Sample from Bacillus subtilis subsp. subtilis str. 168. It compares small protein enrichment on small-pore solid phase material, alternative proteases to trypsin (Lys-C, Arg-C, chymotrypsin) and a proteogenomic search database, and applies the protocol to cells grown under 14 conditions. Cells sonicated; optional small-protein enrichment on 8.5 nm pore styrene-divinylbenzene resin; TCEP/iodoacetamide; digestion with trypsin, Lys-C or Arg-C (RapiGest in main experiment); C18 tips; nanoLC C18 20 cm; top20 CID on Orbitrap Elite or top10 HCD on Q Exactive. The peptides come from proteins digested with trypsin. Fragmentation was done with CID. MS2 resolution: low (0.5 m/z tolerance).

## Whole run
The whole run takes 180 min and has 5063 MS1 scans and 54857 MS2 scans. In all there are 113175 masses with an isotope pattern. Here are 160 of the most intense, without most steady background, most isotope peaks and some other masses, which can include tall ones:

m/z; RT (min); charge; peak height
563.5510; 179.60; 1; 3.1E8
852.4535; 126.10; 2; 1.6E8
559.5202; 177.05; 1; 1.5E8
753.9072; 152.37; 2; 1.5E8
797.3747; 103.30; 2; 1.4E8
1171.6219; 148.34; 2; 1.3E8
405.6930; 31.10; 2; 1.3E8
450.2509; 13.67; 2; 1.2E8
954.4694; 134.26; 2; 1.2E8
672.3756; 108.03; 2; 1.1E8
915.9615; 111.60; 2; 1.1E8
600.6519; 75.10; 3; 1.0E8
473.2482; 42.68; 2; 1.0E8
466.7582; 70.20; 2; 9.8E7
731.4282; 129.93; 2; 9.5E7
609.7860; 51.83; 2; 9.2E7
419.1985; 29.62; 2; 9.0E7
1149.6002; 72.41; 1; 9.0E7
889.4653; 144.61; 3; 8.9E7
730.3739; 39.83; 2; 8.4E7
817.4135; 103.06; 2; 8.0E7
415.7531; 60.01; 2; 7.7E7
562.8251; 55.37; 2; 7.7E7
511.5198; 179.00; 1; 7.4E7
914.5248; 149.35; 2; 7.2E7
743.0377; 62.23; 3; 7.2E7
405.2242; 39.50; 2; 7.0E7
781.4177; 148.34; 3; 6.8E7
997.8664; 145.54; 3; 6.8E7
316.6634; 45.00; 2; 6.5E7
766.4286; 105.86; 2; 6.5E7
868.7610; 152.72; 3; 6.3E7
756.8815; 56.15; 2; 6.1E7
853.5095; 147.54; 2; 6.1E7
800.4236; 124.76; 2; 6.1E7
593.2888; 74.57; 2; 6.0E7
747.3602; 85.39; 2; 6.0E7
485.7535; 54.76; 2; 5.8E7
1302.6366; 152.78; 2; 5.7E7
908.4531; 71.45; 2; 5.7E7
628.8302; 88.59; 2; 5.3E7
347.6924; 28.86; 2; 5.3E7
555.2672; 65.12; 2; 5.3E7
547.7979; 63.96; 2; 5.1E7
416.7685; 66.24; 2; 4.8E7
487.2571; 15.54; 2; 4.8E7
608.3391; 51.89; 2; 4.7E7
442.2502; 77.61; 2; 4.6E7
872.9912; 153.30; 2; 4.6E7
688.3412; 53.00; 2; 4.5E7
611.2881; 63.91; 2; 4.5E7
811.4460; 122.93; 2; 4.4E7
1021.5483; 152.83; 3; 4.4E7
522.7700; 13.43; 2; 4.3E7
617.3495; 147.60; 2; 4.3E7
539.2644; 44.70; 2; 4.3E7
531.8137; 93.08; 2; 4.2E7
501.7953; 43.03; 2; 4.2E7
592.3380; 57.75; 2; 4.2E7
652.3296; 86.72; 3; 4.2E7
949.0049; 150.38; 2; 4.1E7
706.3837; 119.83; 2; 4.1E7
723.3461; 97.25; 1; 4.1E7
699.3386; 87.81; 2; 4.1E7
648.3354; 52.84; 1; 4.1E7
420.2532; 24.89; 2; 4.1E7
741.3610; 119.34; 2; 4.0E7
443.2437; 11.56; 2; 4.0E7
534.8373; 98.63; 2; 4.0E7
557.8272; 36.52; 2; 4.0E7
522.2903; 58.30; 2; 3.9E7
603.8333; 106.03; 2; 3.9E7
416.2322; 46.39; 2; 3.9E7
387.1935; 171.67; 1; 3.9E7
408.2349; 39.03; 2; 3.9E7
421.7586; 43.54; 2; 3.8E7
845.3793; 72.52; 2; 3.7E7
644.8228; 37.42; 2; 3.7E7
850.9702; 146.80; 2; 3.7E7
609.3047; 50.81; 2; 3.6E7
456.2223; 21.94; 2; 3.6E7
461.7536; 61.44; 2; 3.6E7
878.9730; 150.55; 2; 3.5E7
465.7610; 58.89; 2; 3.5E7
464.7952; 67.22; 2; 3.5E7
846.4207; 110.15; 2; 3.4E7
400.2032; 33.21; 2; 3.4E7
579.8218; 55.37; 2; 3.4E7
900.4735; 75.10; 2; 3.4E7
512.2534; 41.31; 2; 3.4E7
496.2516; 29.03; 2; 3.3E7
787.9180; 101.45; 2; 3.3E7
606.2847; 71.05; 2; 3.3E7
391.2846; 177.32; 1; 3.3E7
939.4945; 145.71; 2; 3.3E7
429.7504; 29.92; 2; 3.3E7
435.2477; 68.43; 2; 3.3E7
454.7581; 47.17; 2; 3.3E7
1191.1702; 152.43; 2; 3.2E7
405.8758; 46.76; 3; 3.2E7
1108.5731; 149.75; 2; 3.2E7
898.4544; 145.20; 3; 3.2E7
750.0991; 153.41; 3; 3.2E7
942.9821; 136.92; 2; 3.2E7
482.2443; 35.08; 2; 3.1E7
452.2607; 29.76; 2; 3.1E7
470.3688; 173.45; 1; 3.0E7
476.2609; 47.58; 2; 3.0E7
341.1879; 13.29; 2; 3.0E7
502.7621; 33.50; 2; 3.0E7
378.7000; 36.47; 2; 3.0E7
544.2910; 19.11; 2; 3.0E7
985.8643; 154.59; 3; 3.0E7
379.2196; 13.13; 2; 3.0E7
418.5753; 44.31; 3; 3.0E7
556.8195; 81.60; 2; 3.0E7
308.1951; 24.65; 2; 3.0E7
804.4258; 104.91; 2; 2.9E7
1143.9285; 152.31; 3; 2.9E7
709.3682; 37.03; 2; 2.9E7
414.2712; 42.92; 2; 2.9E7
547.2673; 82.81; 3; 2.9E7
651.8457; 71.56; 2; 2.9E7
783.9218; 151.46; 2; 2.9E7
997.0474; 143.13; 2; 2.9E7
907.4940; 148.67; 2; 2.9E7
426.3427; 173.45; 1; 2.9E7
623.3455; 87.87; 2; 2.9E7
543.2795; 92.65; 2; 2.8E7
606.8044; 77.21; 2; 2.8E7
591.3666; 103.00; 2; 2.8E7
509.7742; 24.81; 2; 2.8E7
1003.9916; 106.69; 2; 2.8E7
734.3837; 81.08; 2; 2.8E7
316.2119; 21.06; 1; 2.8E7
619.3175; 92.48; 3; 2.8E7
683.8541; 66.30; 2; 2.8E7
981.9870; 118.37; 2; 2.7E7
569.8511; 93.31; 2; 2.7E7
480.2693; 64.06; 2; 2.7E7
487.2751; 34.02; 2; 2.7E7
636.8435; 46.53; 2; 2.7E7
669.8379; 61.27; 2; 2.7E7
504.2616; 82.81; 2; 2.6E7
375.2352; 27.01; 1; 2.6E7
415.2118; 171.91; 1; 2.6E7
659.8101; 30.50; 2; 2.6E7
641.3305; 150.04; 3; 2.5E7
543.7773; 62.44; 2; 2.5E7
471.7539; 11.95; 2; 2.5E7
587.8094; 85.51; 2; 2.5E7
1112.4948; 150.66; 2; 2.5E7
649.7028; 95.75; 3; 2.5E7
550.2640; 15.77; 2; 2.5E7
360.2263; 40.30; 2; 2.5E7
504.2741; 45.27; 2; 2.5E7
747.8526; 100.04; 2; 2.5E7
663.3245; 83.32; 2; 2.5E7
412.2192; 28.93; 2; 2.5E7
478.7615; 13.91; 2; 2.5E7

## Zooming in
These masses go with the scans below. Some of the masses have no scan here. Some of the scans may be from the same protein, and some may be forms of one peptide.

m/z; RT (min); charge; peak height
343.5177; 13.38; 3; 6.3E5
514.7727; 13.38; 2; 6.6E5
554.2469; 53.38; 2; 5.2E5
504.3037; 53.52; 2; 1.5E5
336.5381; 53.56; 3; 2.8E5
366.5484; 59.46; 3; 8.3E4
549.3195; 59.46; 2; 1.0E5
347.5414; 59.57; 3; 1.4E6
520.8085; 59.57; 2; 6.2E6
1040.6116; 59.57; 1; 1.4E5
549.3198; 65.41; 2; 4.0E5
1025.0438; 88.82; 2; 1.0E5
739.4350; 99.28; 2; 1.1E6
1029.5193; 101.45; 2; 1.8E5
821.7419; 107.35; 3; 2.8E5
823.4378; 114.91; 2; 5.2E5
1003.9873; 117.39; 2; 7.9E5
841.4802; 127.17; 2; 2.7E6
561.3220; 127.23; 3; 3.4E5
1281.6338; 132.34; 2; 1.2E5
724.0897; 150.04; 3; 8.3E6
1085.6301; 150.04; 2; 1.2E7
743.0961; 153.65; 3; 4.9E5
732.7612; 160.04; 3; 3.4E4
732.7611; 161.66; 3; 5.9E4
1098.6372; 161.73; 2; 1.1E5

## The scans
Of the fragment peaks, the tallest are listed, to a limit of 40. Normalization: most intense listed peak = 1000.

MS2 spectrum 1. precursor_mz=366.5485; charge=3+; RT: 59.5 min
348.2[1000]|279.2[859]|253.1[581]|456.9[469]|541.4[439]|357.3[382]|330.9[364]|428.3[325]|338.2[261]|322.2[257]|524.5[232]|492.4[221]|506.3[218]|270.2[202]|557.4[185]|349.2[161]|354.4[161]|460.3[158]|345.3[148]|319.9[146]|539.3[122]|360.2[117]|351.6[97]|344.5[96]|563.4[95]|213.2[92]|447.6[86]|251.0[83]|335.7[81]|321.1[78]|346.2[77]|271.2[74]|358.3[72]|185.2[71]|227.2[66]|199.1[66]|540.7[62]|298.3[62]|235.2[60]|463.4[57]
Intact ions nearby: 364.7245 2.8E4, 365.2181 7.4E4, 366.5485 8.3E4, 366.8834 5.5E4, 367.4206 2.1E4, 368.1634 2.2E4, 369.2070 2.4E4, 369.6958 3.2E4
Call: [Carbamidomethyl]-KLELPDGIR
Estimated probability: 50%
Alternative assignments: K[Carbamidomethyl]LELPDGIR (prob. 20%); KLE[Carbamidomethyl]LPDGIR (prob. 15%)
The doubt is over which residue is modified.
Protein: Large ribosomal subunit protein bL9 (rplI, P37437)
Assigned peaks, assuming the first: 345.3 y3; 460.3 y4; 557.4 y5; 279.2 y5^2; 335.7 y6^2; 456.9 y8^2; 428.3 b3; 541.4 b4; 319.9 b5^2; 270.2 y5-18^2 or y2-18

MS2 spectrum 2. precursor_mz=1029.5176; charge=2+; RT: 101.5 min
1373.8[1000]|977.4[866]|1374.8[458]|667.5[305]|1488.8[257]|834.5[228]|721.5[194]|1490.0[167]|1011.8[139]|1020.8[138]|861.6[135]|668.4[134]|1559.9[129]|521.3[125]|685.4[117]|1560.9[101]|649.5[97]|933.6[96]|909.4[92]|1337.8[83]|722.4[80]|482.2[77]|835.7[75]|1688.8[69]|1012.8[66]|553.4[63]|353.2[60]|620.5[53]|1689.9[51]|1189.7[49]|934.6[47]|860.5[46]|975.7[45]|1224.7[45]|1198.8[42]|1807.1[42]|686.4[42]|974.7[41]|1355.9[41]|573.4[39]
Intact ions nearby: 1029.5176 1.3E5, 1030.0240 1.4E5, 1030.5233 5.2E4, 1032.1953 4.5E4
Call: QLQEADPELTVLTVDGDSK
Estimated probability: 99%
Protein: Deoxyguanosine kinase (dgk, P37530)
Assigned peaks: 521.3 y5; 620.5 y6; 721.5 y7; 834.5 y8; 933.6 y9; 1373.8 y13; 1488.8 y14; 1559.9 y15; 1688.8 y16; 909.4 y17^2; 685.4 b6; 1224.7 b11; 1337.8 b12; 1355.9 y13-18; 353.2 b3-17; 482.2 b4-17; 553.4 b5-17; 667.5 b6-18; 1807.1 b17-18; 1020.8 precursor-18^2; 686.4 b6 isotope; 722.4 y7 isotope; 835.7 y8 isotope; 934.6 y9 isotope; 1374.8 y13 isotope; 1490.0 y14 isotope; 1560.9 y15 isotope; 1689.9 y16 isotope

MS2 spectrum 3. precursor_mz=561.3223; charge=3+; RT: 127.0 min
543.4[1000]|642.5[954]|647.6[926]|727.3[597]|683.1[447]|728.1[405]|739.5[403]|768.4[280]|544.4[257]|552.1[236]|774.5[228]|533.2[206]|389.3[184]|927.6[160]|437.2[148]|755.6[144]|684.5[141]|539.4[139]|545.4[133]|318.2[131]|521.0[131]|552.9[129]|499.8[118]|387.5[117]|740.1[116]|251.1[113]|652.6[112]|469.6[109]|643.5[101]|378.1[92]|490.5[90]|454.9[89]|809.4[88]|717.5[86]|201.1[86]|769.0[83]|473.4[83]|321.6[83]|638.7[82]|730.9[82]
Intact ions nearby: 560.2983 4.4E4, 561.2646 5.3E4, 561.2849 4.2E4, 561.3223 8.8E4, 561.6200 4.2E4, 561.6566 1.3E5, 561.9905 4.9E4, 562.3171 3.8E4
Call: GFLAPVVNELPIEGVK
Estimated probability: 90%
Protein: Iron-sulfur cluster assembly protein SufD (sufD, O32165)
Assigned peaks: 545.4 y5; 642.5 y6; 755.6 y7; 499.8 y9^2; 647.6 y12^2; 683.1 y13^2; 739.5 y14^2; 318.2 b3; 389.3 b4; 684.5 b7; 927.6 b9; 521.0 b10^2; 768.4 b15^2; 643.5 y6 isotope

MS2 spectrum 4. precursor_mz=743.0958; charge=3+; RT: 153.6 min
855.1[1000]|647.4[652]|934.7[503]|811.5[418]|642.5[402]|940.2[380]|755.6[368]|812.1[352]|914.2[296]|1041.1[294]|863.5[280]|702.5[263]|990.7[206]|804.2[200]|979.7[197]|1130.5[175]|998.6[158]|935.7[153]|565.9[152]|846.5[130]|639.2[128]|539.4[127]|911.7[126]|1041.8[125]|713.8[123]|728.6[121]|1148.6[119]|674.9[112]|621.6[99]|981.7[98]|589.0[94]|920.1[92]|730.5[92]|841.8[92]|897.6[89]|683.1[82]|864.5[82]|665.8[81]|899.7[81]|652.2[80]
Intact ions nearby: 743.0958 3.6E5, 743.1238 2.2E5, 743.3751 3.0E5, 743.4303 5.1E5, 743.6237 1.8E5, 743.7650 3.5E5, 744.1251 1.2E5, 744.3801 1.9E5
Call: [Carbamidomethyl]-LVIYGFLAPVVNELPIEGVK
Estimated probability: 30%
Protein: Iron-sulfur cluster assembly protein SufD (sufD, O32165), if the peptide is right
Assigned peaks: 642.5 y6; 755.6 y7; 998.6 y9; 647.4 y12^2; 683.1 y13^2; 979.7 y18^2; 863.5 b7; 934.7 b8; 565.9 b10^2; 1041.1 b19^2; 804.2 y15-18^2; 914.2 y17-18^2; 864.5 b7 isotope; 935.7 b8 isotope

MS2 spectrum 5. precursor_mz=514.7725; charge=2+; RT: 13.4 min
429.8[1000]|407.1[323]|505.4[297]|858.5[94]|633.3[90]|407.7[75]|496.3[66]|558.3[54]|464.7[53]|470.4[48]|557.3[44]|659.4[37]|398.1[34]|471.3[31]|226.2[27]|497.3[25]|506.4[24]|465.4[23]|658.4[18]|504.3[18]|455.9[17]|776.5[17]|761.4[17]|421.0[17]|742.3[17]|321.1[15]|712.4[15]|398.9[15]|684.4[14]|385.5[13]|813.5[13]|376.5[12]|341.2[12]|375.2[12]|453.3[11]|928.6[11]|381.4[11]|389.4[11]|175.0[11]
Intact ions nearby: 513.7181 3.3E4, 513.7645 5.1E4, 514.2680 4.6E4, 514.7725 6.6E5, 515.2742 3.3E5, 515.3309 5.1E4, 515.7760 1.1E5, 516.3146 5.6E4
Call: GIPKEEAER
Estimated probability: 99%
Protein: Iron-sulfur cluster assembly protein SufD (sufD, O32165)
Assigned peaks: 633.3 y5; 858.5 y7; 429.8 y7^2; 505.4 precursor-18^2

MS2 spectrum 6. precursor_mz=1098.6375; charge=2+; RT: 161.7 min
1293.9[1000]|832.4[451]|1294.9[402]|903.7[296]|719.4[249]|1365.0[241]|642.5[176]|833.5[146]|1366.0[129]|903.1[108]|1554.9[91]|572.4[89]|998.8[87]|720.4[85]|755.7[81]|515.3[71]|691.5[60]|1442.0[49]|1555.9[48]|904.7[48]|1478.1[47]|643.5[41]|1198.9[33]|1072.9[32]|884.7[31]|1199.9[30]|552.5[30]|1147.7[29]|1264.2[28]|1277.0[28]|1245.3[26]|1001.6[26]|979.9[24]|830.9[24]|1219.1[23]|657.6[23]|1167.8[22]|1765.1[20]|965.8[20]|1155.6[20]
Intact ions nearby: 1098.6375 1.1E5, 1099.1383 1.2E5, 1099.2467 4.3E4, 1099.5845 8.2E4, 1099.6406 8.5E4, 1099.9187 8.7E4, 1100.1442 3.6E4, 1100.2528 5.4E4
Relative to scan 3, the neutral mass is about 514.32 Da heavier. The peaks in common include that scan's y6 and y7. Shifted by that mass: scan 3's b3 to 832.4 (b7 here), b4 to 903.7 (b8 here), b7 to 1198.9 (b11 here), b9 to 1442.0 (b13 here).
Call: [Delta:H(2)C(2)]-LVIYGFLAPVVNELPIEGVK
Estimated probability: 90%
Protein: Iron-sulfur cluster assembly protein SufD (sufD, O32165)
Assigned peaks: 642.5 y6; 755.7 y7; 884.7 y8; 998.8 y9; 1293.9 y12; 1365.0 y13; 1478.1 y14; 979.9 y18^2; 515.3 b4; 572.4 b5; 719.4 b6; 832.4 b7; 903.7 b8; 1198.9 b11; 1442.0 b13; 1554.9 b14; 1765.1 b16; 1277.0 y12-17; 691.5 a6; 643.5 y6 isotope; 720.4 b6 isotope; 833.5 b7 isotope; 904.7 b8 isotope; 1199.9 b11 isotope; 1294.9 y12 isotope; 1366.0 y13 isotope; 1555.9 b14 isotope

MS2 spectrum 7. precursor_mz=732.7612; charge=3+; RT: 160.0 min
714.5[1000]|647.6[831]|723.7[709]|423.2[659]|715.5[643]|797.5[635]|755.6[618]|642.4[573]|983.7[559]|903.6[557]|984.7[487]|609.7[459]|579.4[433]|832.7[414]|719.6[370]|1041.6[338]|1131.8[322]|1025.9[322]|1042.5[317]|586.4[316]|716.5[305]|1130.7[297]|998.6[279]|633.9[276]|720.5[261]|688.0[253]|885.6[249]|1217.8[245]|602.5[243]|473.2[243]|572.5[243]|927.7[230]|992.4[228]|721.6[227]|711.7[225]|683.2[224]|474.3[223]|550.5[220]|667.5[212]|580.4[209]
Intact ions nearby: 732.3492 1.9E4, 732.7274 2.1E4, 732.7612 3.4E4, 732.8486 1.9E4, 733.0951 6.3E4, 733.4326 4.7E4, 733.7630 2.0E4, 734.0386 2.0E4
Call: none found

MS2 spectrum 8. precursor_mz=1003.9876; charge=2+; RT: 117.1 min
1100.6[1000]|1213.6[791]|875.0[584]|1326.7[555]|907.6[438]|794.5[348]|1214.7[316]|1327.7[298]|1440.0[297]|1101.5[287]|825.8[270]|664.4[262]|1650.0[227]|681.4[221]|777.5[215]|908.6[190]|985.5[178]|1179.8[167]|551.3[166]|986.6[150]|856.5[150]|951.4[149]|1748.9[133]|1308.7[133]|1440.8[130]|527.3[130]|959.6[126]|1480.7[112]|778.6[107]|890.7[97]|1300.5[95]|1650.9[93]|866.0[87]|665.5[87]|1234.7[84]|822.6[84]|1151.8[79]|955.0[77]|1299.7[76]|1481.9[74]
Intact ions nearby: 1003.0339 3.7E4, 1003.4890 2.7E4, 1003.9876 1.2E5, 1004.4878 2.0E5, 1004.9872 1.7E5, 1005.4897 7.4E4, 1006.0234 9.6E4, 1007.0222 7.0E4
Call: GDANPILLIDEDDVTAGHAA
Estimated probability: 90%
Protein: Iron-sulfur cluster assembly protein SufD (sufD, O32165)
Assigned peaks: 527.3 y6; 856.5 y9; 985.5 y10; 1100.6 y11; 1213.6 y12; 1326.7 y13; 1440.0 y14; 1650.0 y16; 825.8 y16^2; 681.4 b7; 794.5 b8; 907.6 b9; 1151.8 b11; 1480.7 b14; 959.6 b19^2; 1308.7 y13-18; 551.3 b6-17; 664.4 b7-17; 777.5 b8-17; 890.7 b9-17; 665.5 b7-17 isotope; 778.6 b8-17 isotope; 908.6 b9 isotope; 1101.5 y11 isotope; 1214.7 y12 isotope; 1327.7 y13 isotope; 1440.8 y14 isotope; 1481.9 b14 isotope; 1650.9 y16 isotope

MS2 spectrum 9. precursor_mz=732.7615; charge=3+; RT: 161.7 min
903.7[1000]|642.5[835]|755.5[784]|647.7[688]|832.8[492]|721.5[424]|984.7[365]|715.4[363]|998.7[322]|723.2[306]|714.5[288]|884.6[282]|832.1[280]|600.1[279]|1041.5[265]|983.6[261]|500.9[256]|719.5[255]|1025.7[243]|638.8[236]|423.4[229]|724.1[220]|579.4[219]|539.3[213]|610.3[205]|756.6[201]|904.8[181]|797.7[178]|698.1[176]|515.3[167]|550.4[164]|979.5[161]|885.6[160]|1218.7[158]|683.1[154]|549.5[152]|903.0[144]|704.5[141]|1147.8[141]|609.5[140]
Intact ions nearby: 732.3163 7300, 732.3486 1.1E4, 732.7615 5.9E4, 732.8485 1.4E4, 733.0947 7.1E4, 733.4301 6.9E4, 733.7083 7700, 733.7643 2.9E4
Same neutral mass as scan 6, in a different charge state and at about the same time. The peaks in common include that scan's b4, b6, b8, y6, y7, y8, y9 and y18^2.
Call: [Delta:H(2)C(2)]-LVIYGFLAPVVNELPIEGVK
Estimated probability: 85%
Protein: Iron-sulfur cluster assembly protein SufD (sufD, O32165)
Assigned peaks: 642.5 y6; 755.5 y7; 884.6 y8; 998.7 y9; 549.5 y10^2; 647.7 y12^2; 683.1 y13^2; 979.5 y18^2; 515.3 b4; 719.5 b6; 903.7 b8; 550.4 b10^2; 600.1 b11^2; 721.5 b13^2; 1025.7 b19^2; 832.8 y16-18^2 or b7; 756.6 y7 isotope; 904.8 b8 isotope

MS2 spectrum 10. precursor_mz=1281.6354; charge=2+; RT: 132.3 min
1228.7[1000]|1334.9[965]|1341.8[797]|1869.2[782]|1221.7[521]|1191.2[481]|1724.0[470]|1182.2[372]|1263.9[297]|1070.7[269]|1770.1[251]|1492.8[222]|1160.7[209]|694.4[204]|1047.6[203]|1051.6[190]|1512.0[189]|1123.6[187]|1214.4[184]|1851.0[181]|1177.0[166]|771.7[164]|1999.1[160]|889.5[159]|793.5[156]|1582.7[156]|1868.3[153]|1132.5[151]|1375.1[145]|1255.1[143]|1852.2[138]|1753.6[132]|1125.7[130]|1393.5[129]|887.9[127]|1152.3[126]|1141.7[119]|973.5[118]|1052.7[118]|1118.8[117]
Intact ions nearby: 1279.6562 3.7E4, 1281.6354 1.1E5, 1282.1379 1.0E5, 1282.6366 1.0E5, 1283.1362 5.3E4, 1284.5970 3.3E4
Call: SYLAEFKPDAVIGTGGYVC[Carbamidomethyl]GPVVY
Estimated probability: 90%
Protein: UDP-N-acetylglucosamine--N-acetylmuramyl-(pentapeptide) pyrophosphoryl-undecaprenol N-acetylglucosamine transferase (murG, P37585)
Assigned peaks: 694.4 y6; 793.5 y7; 1070.7 y10; 1228.7 y12; 1341.8 y13; 1512.0 y15; 1724.0 y17; 1999.1 y19; 1051.6 b9; 1221.7 b11; 1334.9 b12; 1492.8 b14; 1770.1 b17; 1869.2 b18; 1141.7 b22^2; 1191.2 b23^2; 1851.0 b18-18; 1182.2 b23-18^2

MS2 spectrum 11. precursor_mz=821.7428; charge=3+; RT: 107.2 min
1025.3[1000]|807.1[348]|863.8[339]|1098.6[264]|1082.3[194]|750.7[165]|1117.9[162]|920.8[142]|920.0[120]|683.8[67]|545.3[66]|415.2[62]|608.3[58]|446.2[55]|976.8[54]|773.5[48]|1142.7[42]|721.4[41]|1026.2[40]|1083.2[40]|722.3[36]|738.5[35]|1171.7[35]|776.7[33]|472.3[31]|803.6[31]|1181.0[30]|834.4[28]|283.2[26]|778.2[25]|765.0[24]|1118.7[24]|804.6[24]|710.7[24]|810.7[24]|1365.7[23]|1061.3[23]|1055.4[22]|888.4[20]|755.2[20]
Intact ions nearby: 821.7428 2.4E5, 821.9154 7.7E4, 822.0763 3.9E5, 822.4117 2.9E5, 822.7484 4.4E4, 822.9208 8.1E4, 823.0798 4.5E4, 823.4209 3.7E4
Call: [Carbamidomethyl]-GDANPILLIDEDDVTAGHAASVGR
Estimated probability: 30%
Alternative assignments: GD[Carbamidomethyl]ANPILLIDEDDVTAGHAASVGR (prob. 5%)
The doubt is over which residue is modified.
Protein: Iron-sulfur cluster assembly protein SufD (sufD, O32165), if the peptide is right
Assigned peaks, assuming the first: 750.7 y15^2; 807.1 y16^2; 863.8 y17^2; 920.0 y18^2; 976.8 y19^2; 1025.3 y20^2; 1082.3 y21^2; 1117.9 y22^2; 415.2 b4; 738.5 b7; 472.3 y5-17; 283.2 b3-18; 721.4 b7-17; 834.4 b8-17

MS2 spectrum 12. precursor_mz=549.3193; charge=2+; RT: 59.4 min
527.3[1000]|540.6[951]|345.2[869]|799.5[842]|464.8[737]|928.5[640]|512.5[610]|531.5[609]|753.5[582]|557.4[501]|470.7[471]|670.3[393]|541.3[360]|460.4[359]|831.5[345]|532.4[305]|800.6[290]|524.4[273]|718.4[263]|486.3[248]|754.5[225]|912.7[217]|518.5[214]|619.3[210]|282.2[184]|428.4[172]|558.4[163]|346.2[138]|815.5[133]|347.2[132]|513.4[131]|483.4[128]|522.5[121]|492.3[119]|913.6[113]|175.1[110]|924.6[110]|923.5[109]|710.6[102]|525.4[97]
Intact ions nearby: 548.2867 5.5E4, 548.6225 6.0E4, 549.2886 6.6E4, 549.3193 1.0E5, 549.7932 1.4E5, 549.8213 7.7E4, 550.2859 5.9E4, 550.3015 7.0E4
Call: [Carbamidomethyl]-KLELPDGIR
Estimated probability: 85%
Protein: Large ribosomal subunit protein bL9 (rplI, P37437)
Assigned peaks: 175.1 y1; 345.2 y3; 460.4 y4; 557.4 y5; 670.3 y6; 799.5 y7; 912.7 y8; 428.4 b3; 541.3 b4; 753.5 b6; 923.5 b8; 282.2 b2-17; 524.4 b4-17; 540.6 precursor-18^2; 525.4 b4-17 isotope; 558.4 y5 isotope; 754.5 b6 isotope; 800.6 y7 isotope; 913.6 y8 isotope

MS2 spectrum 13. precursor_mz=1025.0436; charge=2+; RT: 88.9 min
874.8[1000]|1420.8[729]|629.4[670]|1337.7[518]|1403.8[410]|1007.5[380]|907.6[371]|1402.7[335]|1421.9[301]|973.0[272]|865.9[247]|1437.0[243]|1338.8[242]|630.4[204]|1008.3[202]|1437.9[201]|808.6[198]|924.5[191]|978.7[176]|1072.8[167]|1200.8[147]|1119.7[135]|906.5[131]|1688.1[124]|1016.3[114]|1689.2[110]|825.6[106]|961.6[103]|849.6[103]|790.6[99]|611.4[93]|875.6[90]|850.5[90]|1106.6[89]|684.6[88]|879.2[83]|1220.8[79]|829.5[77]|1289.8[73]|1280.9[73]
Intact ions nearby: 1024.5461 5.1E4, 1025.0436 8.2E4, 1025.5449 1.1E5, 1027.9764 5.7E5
Call: MGIPTIVHEQNSLPGITNK
Estimated probability: 99%
Protein: UDP-N-acetylglucosamine--N-acetylmuramyl-(pentapeptide) pyrophosphoryl-undecaprenol N-acetylglucosamine transferase (murG, P37585)
Assigned peaks: 629.4 y6; 829.5 y8; 1200.8 y11; 1337.7 y12; 1437.0 y13; 874.8 y16^2; 849.6 b8; 978.7 b9; 1106.6 b10; 1220.8 b11; 1420.8 b13; 1688.1 b16; 1289.8 b12-18; 1402.7 b13-18; 1403.8 b13-17; 684.6 a7; 1016.3 precursor-18^2; 630.4 y6 isotope; 1338.8 y12 isotope; 1421.9 b13 isotope; 1437.9 y13 isotope; 1689.2 b16 isotope

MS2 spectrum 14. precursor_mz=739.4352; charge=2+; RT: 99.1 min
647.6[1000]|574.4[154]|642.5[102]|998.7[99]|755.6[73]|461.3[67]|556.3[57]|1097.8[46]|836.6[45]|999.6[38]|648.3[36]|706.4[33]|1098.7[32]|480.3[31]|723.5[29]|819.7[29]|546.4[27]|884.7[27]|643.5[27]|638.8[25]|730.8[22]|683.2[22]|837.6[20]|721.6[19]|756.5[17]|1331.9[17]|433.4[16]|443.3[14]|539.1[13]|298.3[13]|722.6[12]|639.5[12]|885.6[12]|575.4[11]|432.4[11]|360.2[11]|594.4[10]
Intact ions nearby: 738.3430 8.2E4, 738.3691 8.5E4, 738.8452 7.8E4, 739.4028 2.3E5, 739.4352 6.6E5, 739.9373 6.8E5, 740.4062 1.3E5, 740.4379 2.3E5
Against scan 3, this peptide measures about 204.09 Da lighter. Recurring here: that scan's y6, y7, y12^2 and y13^2. Shifted by that mass: that scan's b7 to 480.3 (b5 here), b9 to 723.5 (b7 here).
Call: LAPVVNELPIEGVK
Estimated probability: 99%
Protein: Iron-sulfur cluster assembly protein SufD (sufD, O32165)
Assigned peaks: 432.4 y4; 642.5 y6; 755.6 y7; 884.7 y8; 998.7 y9; 1097.8 y10; 647.6 y12^2; 683.2 y13^2; 480.3 b5; 594.4 b6; 723.5 b7; 836.6 b8; 1331.9 b13; 706.4 b7-17; 819.7 b8-17; 643.5 y6 isotope; 756.5 y7 isotope; 837.6 b8 isotope; 885.6 y8 isotope; 999.6 y9 isotope; 1098.7 y10 isotope

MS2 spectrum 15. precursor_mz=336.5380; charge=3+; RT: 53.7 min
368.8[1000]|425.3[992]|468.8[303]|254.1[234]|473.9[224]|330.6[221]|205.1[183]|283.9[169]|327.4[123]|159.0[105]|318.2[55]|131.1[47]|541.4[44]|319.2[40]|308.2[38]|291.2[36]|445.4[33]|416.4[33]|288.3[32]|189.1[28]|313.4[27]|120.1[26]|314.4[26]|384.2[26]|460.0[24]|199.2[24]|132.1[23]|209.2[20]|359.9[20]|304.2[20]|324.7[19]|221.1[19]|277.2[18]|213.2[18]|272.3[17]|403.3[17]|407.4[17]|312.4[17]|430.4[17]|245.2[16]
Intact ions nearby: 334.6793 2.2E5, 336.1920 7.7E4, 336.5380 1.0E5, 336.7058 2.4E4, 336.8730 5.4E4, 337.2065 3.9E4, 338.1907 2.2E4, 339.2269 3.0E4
Call: ASLPTLLHR
Estimated probability: 98%
Protein: Deoxyguanosine kinase (dgk, P37530)
Assigned peaks: 368.8 y6^2; 468.8 y8^2; 159.0 b2; 254.1 b3-18; 131.1 a2; 425.3 y3 or y7^2; 330.6 precursor-18^3

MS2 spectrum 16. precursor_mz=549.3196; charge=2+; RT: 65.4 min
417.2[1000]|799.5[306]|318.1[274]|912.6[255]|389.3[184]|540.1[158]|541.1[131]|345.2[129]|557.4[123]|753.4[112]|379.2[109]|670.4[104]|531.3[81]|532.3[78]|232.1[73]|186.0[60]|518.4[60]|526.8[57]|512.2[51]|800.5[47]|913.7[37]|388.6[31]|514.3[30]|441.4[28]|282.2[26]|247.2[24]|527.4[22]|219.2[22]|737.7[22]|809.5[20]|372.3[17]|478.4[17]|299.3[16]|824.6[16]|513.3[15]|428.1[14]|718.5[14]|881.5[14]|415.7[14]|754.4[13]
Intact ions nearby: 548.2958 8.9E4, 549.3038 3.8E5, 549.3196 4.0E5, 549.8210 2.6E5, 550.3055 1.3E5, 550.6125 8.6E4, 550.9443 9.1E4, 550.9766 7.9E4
The same precursor as scan 12, but 6 min later. The peaks in common include scan 12's b6, y3, y5, y6, y7 and y8.
Call: [Carbamidomethyl]-KLELPDGIR
Estimated probability: 75%
Alternative assignments: K[Carbamidomethyl]LELPDGIR (prob. 15%)
The doubt is over which residue is modified.
Protein: Large ribosomal subunit protein bL9 (rplI, P37437)
Assigned peaks, assuming the first: 345.2 y3; 557.4 y5; 670.4 y6; 799.5 y7; 912.6 y8; 186.0 b1; 299.3 b2; 753.4 b6; 282.2 b2-17; 540.1 precursor-18^2; 754.4 b6 isotope; 800.5 y7 isotope; 913.7 y8 isotope

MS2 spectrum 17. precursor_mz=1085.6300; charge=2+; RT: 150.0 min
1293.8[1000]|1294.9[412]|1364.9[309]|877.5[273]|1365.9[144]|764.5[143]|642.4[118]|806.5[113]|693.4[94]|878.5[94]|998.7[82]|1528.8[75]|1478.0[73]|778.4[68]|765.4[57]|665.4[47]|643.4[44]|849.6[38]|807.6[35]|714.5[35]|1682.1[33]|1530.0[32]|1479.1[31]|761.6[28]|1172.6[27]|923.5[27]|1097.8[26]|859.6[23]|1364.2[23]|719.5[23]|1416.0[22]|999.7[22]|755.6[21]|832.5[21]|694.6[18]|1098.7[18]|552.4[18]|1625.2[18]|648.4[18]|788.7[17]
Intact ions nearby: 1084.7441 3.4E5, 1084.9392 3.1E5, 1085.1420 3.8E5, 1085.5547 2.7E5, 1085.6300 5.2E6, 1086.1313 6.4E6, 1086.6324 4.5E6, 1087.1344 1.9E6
Relative to scan 6, the neutral mass is about 26.01 Da lighter. Shared peaks include that scan's y6, y7, y9, y12, y13 and y14. Moved by the same mass: that scan's b6 to 693.4, b7 to 806.5, b8 to 877.5, b11 to 1172.6, b13 to 1416.0.
Call: LVIYGFLAPVVNELPIEGVK
Estimated probability: 99%
Protein: Iron-sulfur cluster assembly protein SufD (sufD, O32165)
Assigned peaks: 642.4 y6; 755.6 y7; 998.7 y9; 1097.8 y10; 1293.8 y12; 1364.9 y13; 1478.0 y14; 1682.1 y16; 693.4 b6; 806.5 b7; 877.5 b8; 1172.6 b11; 1416.0 b13; 1528.8 b14; 832.5 y16-18^2; 859.6 b8-18; 665.4 a6; 778.4 a7; 849.6 a8; 643.4 y6 isotope; 694.6 b6 isotope; 807.6 b7 isotope; 878.5 b8 isotope; 999.7 y9 isotope; 1098.7 y10 isotope; 1294.9 y12 isotope; 1365.9 y13 isotope; 1479.1 y14 isotope; 1530.0 b14 isotope

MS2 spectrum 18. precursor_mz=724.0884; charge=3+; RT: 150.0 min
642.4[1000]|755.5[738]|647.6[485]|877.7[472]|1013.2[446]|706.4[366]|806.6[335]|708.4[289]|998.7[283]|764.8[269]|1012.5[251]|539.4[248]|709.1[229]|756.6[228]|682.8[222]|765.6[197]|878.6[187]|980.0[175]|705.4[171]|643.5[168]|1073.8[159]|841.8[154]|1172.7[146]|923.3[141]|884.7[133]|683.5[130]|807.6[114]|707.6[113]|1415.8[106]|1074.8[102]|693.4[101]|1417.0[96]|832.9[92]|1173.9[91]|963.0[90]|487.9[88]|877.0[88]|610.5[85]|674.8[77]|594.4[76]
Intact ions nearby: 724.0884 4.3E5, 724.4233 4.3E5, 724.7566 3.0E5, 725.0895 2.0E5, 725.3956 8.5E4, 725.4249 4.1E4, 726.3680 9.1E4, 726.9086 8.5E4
The same neutral mass as scan 17, in a different charge state and at about the same time. Recurring here: that scan's b6, b7, b8, b11, b13, y6, y7 and y9.
Call: LVIYGFLAPVVNELPIEGVK
Estimated probability: 99%
Protein: Iron-sulfur cluster assembly protein SufD (sufD, O32165)
Assigned peaks: 642.4 y6; 755.5 y7; 884.7 y8; 998.7 y9; 647.6 y12^2; 682.8 y13^2; 841.8 y16^2; 923.3 y17^2; 980.0 y18^2; 693.4 b6; 806.6 b7; 877.7 b8; 1073.8 b10; 1172.7 b11; 1415.8 b13; 708.4 b13^2; 963.0 b18^2; 1012.5 b19^2; 674.8 y13-17^2; 643.5 y6 isotope; 756.6 y7 isotope; 807.6 b7 isotope; 878.6 b8 isotope; 1074.8 b10 isotope; 1173.9 b11 isotope; 1417.0 b13 isotope

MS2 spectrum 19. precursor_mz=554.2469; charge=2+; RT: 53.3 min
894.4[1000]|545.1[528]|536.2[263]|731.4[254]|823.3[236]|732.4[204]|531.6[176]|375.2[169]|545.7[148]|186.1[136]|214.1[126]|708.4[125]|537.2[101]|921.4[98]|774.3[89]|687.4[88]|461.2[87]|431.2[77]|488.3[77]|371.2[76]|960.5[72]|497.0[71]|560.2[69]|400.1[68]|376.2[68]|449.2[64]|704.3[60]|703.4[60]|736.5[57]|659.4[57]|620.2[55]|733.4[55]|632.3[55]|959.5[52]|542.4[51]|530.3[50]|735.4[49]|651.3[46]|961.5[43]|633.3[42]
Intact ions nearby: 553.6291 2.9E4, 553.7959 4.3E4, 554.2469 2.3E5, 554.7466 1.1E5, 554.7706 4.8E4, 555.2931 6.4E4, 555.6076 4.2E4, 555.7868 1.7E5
Call: NVADGYAHNF
Estimated probability: 99%
Protein: Large ribosomal subunit protein bL9 (rplI, P37437)
Assigned peaks: 488.3 y4; 651.3 y5; 708.4 y6; 823.3 y7; 894.4 y8; 214.1 b2; 620.2 b6; 186.1 a2; 545.1 precursor-18^2

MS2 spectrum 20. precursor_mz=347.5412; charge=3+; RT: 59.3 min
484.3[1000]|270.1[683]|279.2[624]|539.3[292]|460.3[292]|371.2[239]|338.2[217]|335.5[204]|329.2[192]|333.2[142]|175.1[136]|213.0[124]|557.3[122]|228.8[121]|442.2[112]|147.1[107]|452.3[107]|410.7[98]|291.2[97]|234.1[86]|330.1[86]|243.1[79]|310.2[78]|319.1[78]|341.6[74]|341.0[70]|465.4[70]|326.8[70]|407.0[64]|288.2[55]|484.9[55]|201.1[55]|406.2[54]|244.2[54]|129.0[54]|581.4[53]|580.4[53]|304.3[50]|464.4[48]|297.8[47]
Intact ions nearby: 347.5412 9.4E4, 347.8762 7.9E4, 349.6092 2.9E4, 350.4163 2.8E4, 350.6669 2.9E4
Against scan 12, the neutral mass is about 57.02 Da lighter. The peaks in common include that scan's y1, y4 and y5. Shifted by that mass: scan 12's b3 to 371.2, b4 to 484.3, y3 to 288.2 (y2 here).
Call: KLELPDGIR
Estimated probability: 99%
Protein: Large ribosomal subunit protein bL9 (rplI, P37437)
Assigned peaks: 175.1 y1; 288.2 y2; 460.3 y4; 557.3 y5; 279.2 y5^2; 371.2 b3; 484.3 b4; 581.4 b5; 291.2 b5^2; 442.2 y4-18; 539.3 y5-18; 234.1 b4-17^2 or b4-18^2; 270.1 y2-18 or y5-18^2

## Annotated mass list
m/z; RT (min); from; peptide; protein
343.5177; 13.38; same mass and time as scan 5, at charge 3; GIPKEEAER; sufD
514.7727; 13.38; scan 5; GIPKEEAER; sufD
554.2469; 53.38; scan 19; NVADGYAHNF; rplI
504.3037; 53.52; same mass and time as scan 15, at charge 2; ASLPTLLHR; dgk
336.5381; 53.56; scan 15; ASLPTLLHR; dgk
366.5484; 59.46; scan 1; [Carbamidomethyl]-KLELPDGIR (site uncertain); rplI
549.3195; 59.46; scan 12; [Carbamidomethyl]-KLELPDGIR; rplI
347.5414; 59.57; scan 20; KLELPDGIR; rplI
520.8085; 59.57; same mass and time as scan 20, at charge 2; KLELPDGIR; rplI
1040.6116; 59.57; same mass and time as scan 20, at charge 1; KLELPDGIR; rplI
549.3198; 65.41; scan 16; [Carbamidomethyl]-KLELPDGIR (site uncertain); rplI
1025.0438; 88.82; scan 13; MGIPTIVHEQNSLPGITNK; murG
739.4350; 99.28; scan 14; LAPVVNELPIEGVK; sufD
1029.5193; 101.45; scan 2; QLQEADPELTVLTVDGDSK; dgk
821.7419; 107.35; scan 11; [Carbamidomethyl]-GDANPILLIDEDDVTAGHAASVGR (only a guess); sufD, if the peptide is right
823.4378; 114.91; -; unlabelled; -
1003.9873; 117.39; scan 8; GDANPILLIDEDDVTAGHAA; sufD
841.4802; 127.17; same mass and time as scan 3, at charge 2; GFLAPVVNELPIEGVK; sufD
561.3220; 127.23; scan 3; GFLAPVVNELPIEGVK; sufD
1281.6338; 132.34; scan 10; SYLAEFKPDAVIGTGGYVC[Carbamidomethyl]GPVVY; murG
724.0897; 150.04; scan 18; LVIYGFLAPVVNELPIEGVK; sufD
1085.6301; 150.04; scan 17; LVIYGFLAPVVNELPIEGVK; sufD
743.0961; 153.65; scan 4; [Carbamidomethyl]-LVIYGFLAPVVNELPIEGVK (only a guess); sufD, if the peptide is right
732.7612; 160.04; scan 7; unlabelled; -
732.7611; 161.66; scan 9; [Delta:H(2)C(2)]-LVIYGFLAPVVNELPIEGVK; sufD
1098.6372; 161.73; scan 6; [Delta:H(2)C(2)]-LVIYGFLAPVVNELPIEGVK; sufD

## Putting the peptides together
- Scans 1, 12, 16, 19 and 20: 2 peptides of Large ribosomal subunit protein bL9 (rplI, P37437). These scans cover residues 20-29 and 114-122 of its 149 residues.
- Scans 2 and 15: 2 peptides of Deoxyguanosine kinase (dgk, P37530). These scans cover residues 130-138 and 168-186 of its 207 residues.
- Scans 3, 5, 6, 8, 9, 14, 17 and 18: 5 peptides of Iron-sulfur cluster assembly protein SufD (sufD, O32165). These scans cover residues 361-380 and 397-425 of its 437 residues. Scans 4 and 11 may belong here too.
- Scans 10 and 13: 2 peptides of UDP-N-acetylglucosamine--N-acetylmuramyl-(pentapeptide) pyrophosphoryl-undecaprenol N-acetylglucosamine transferase (murG, P37585). These scans cover residues 86-109 and 114-132 of its 363 residues.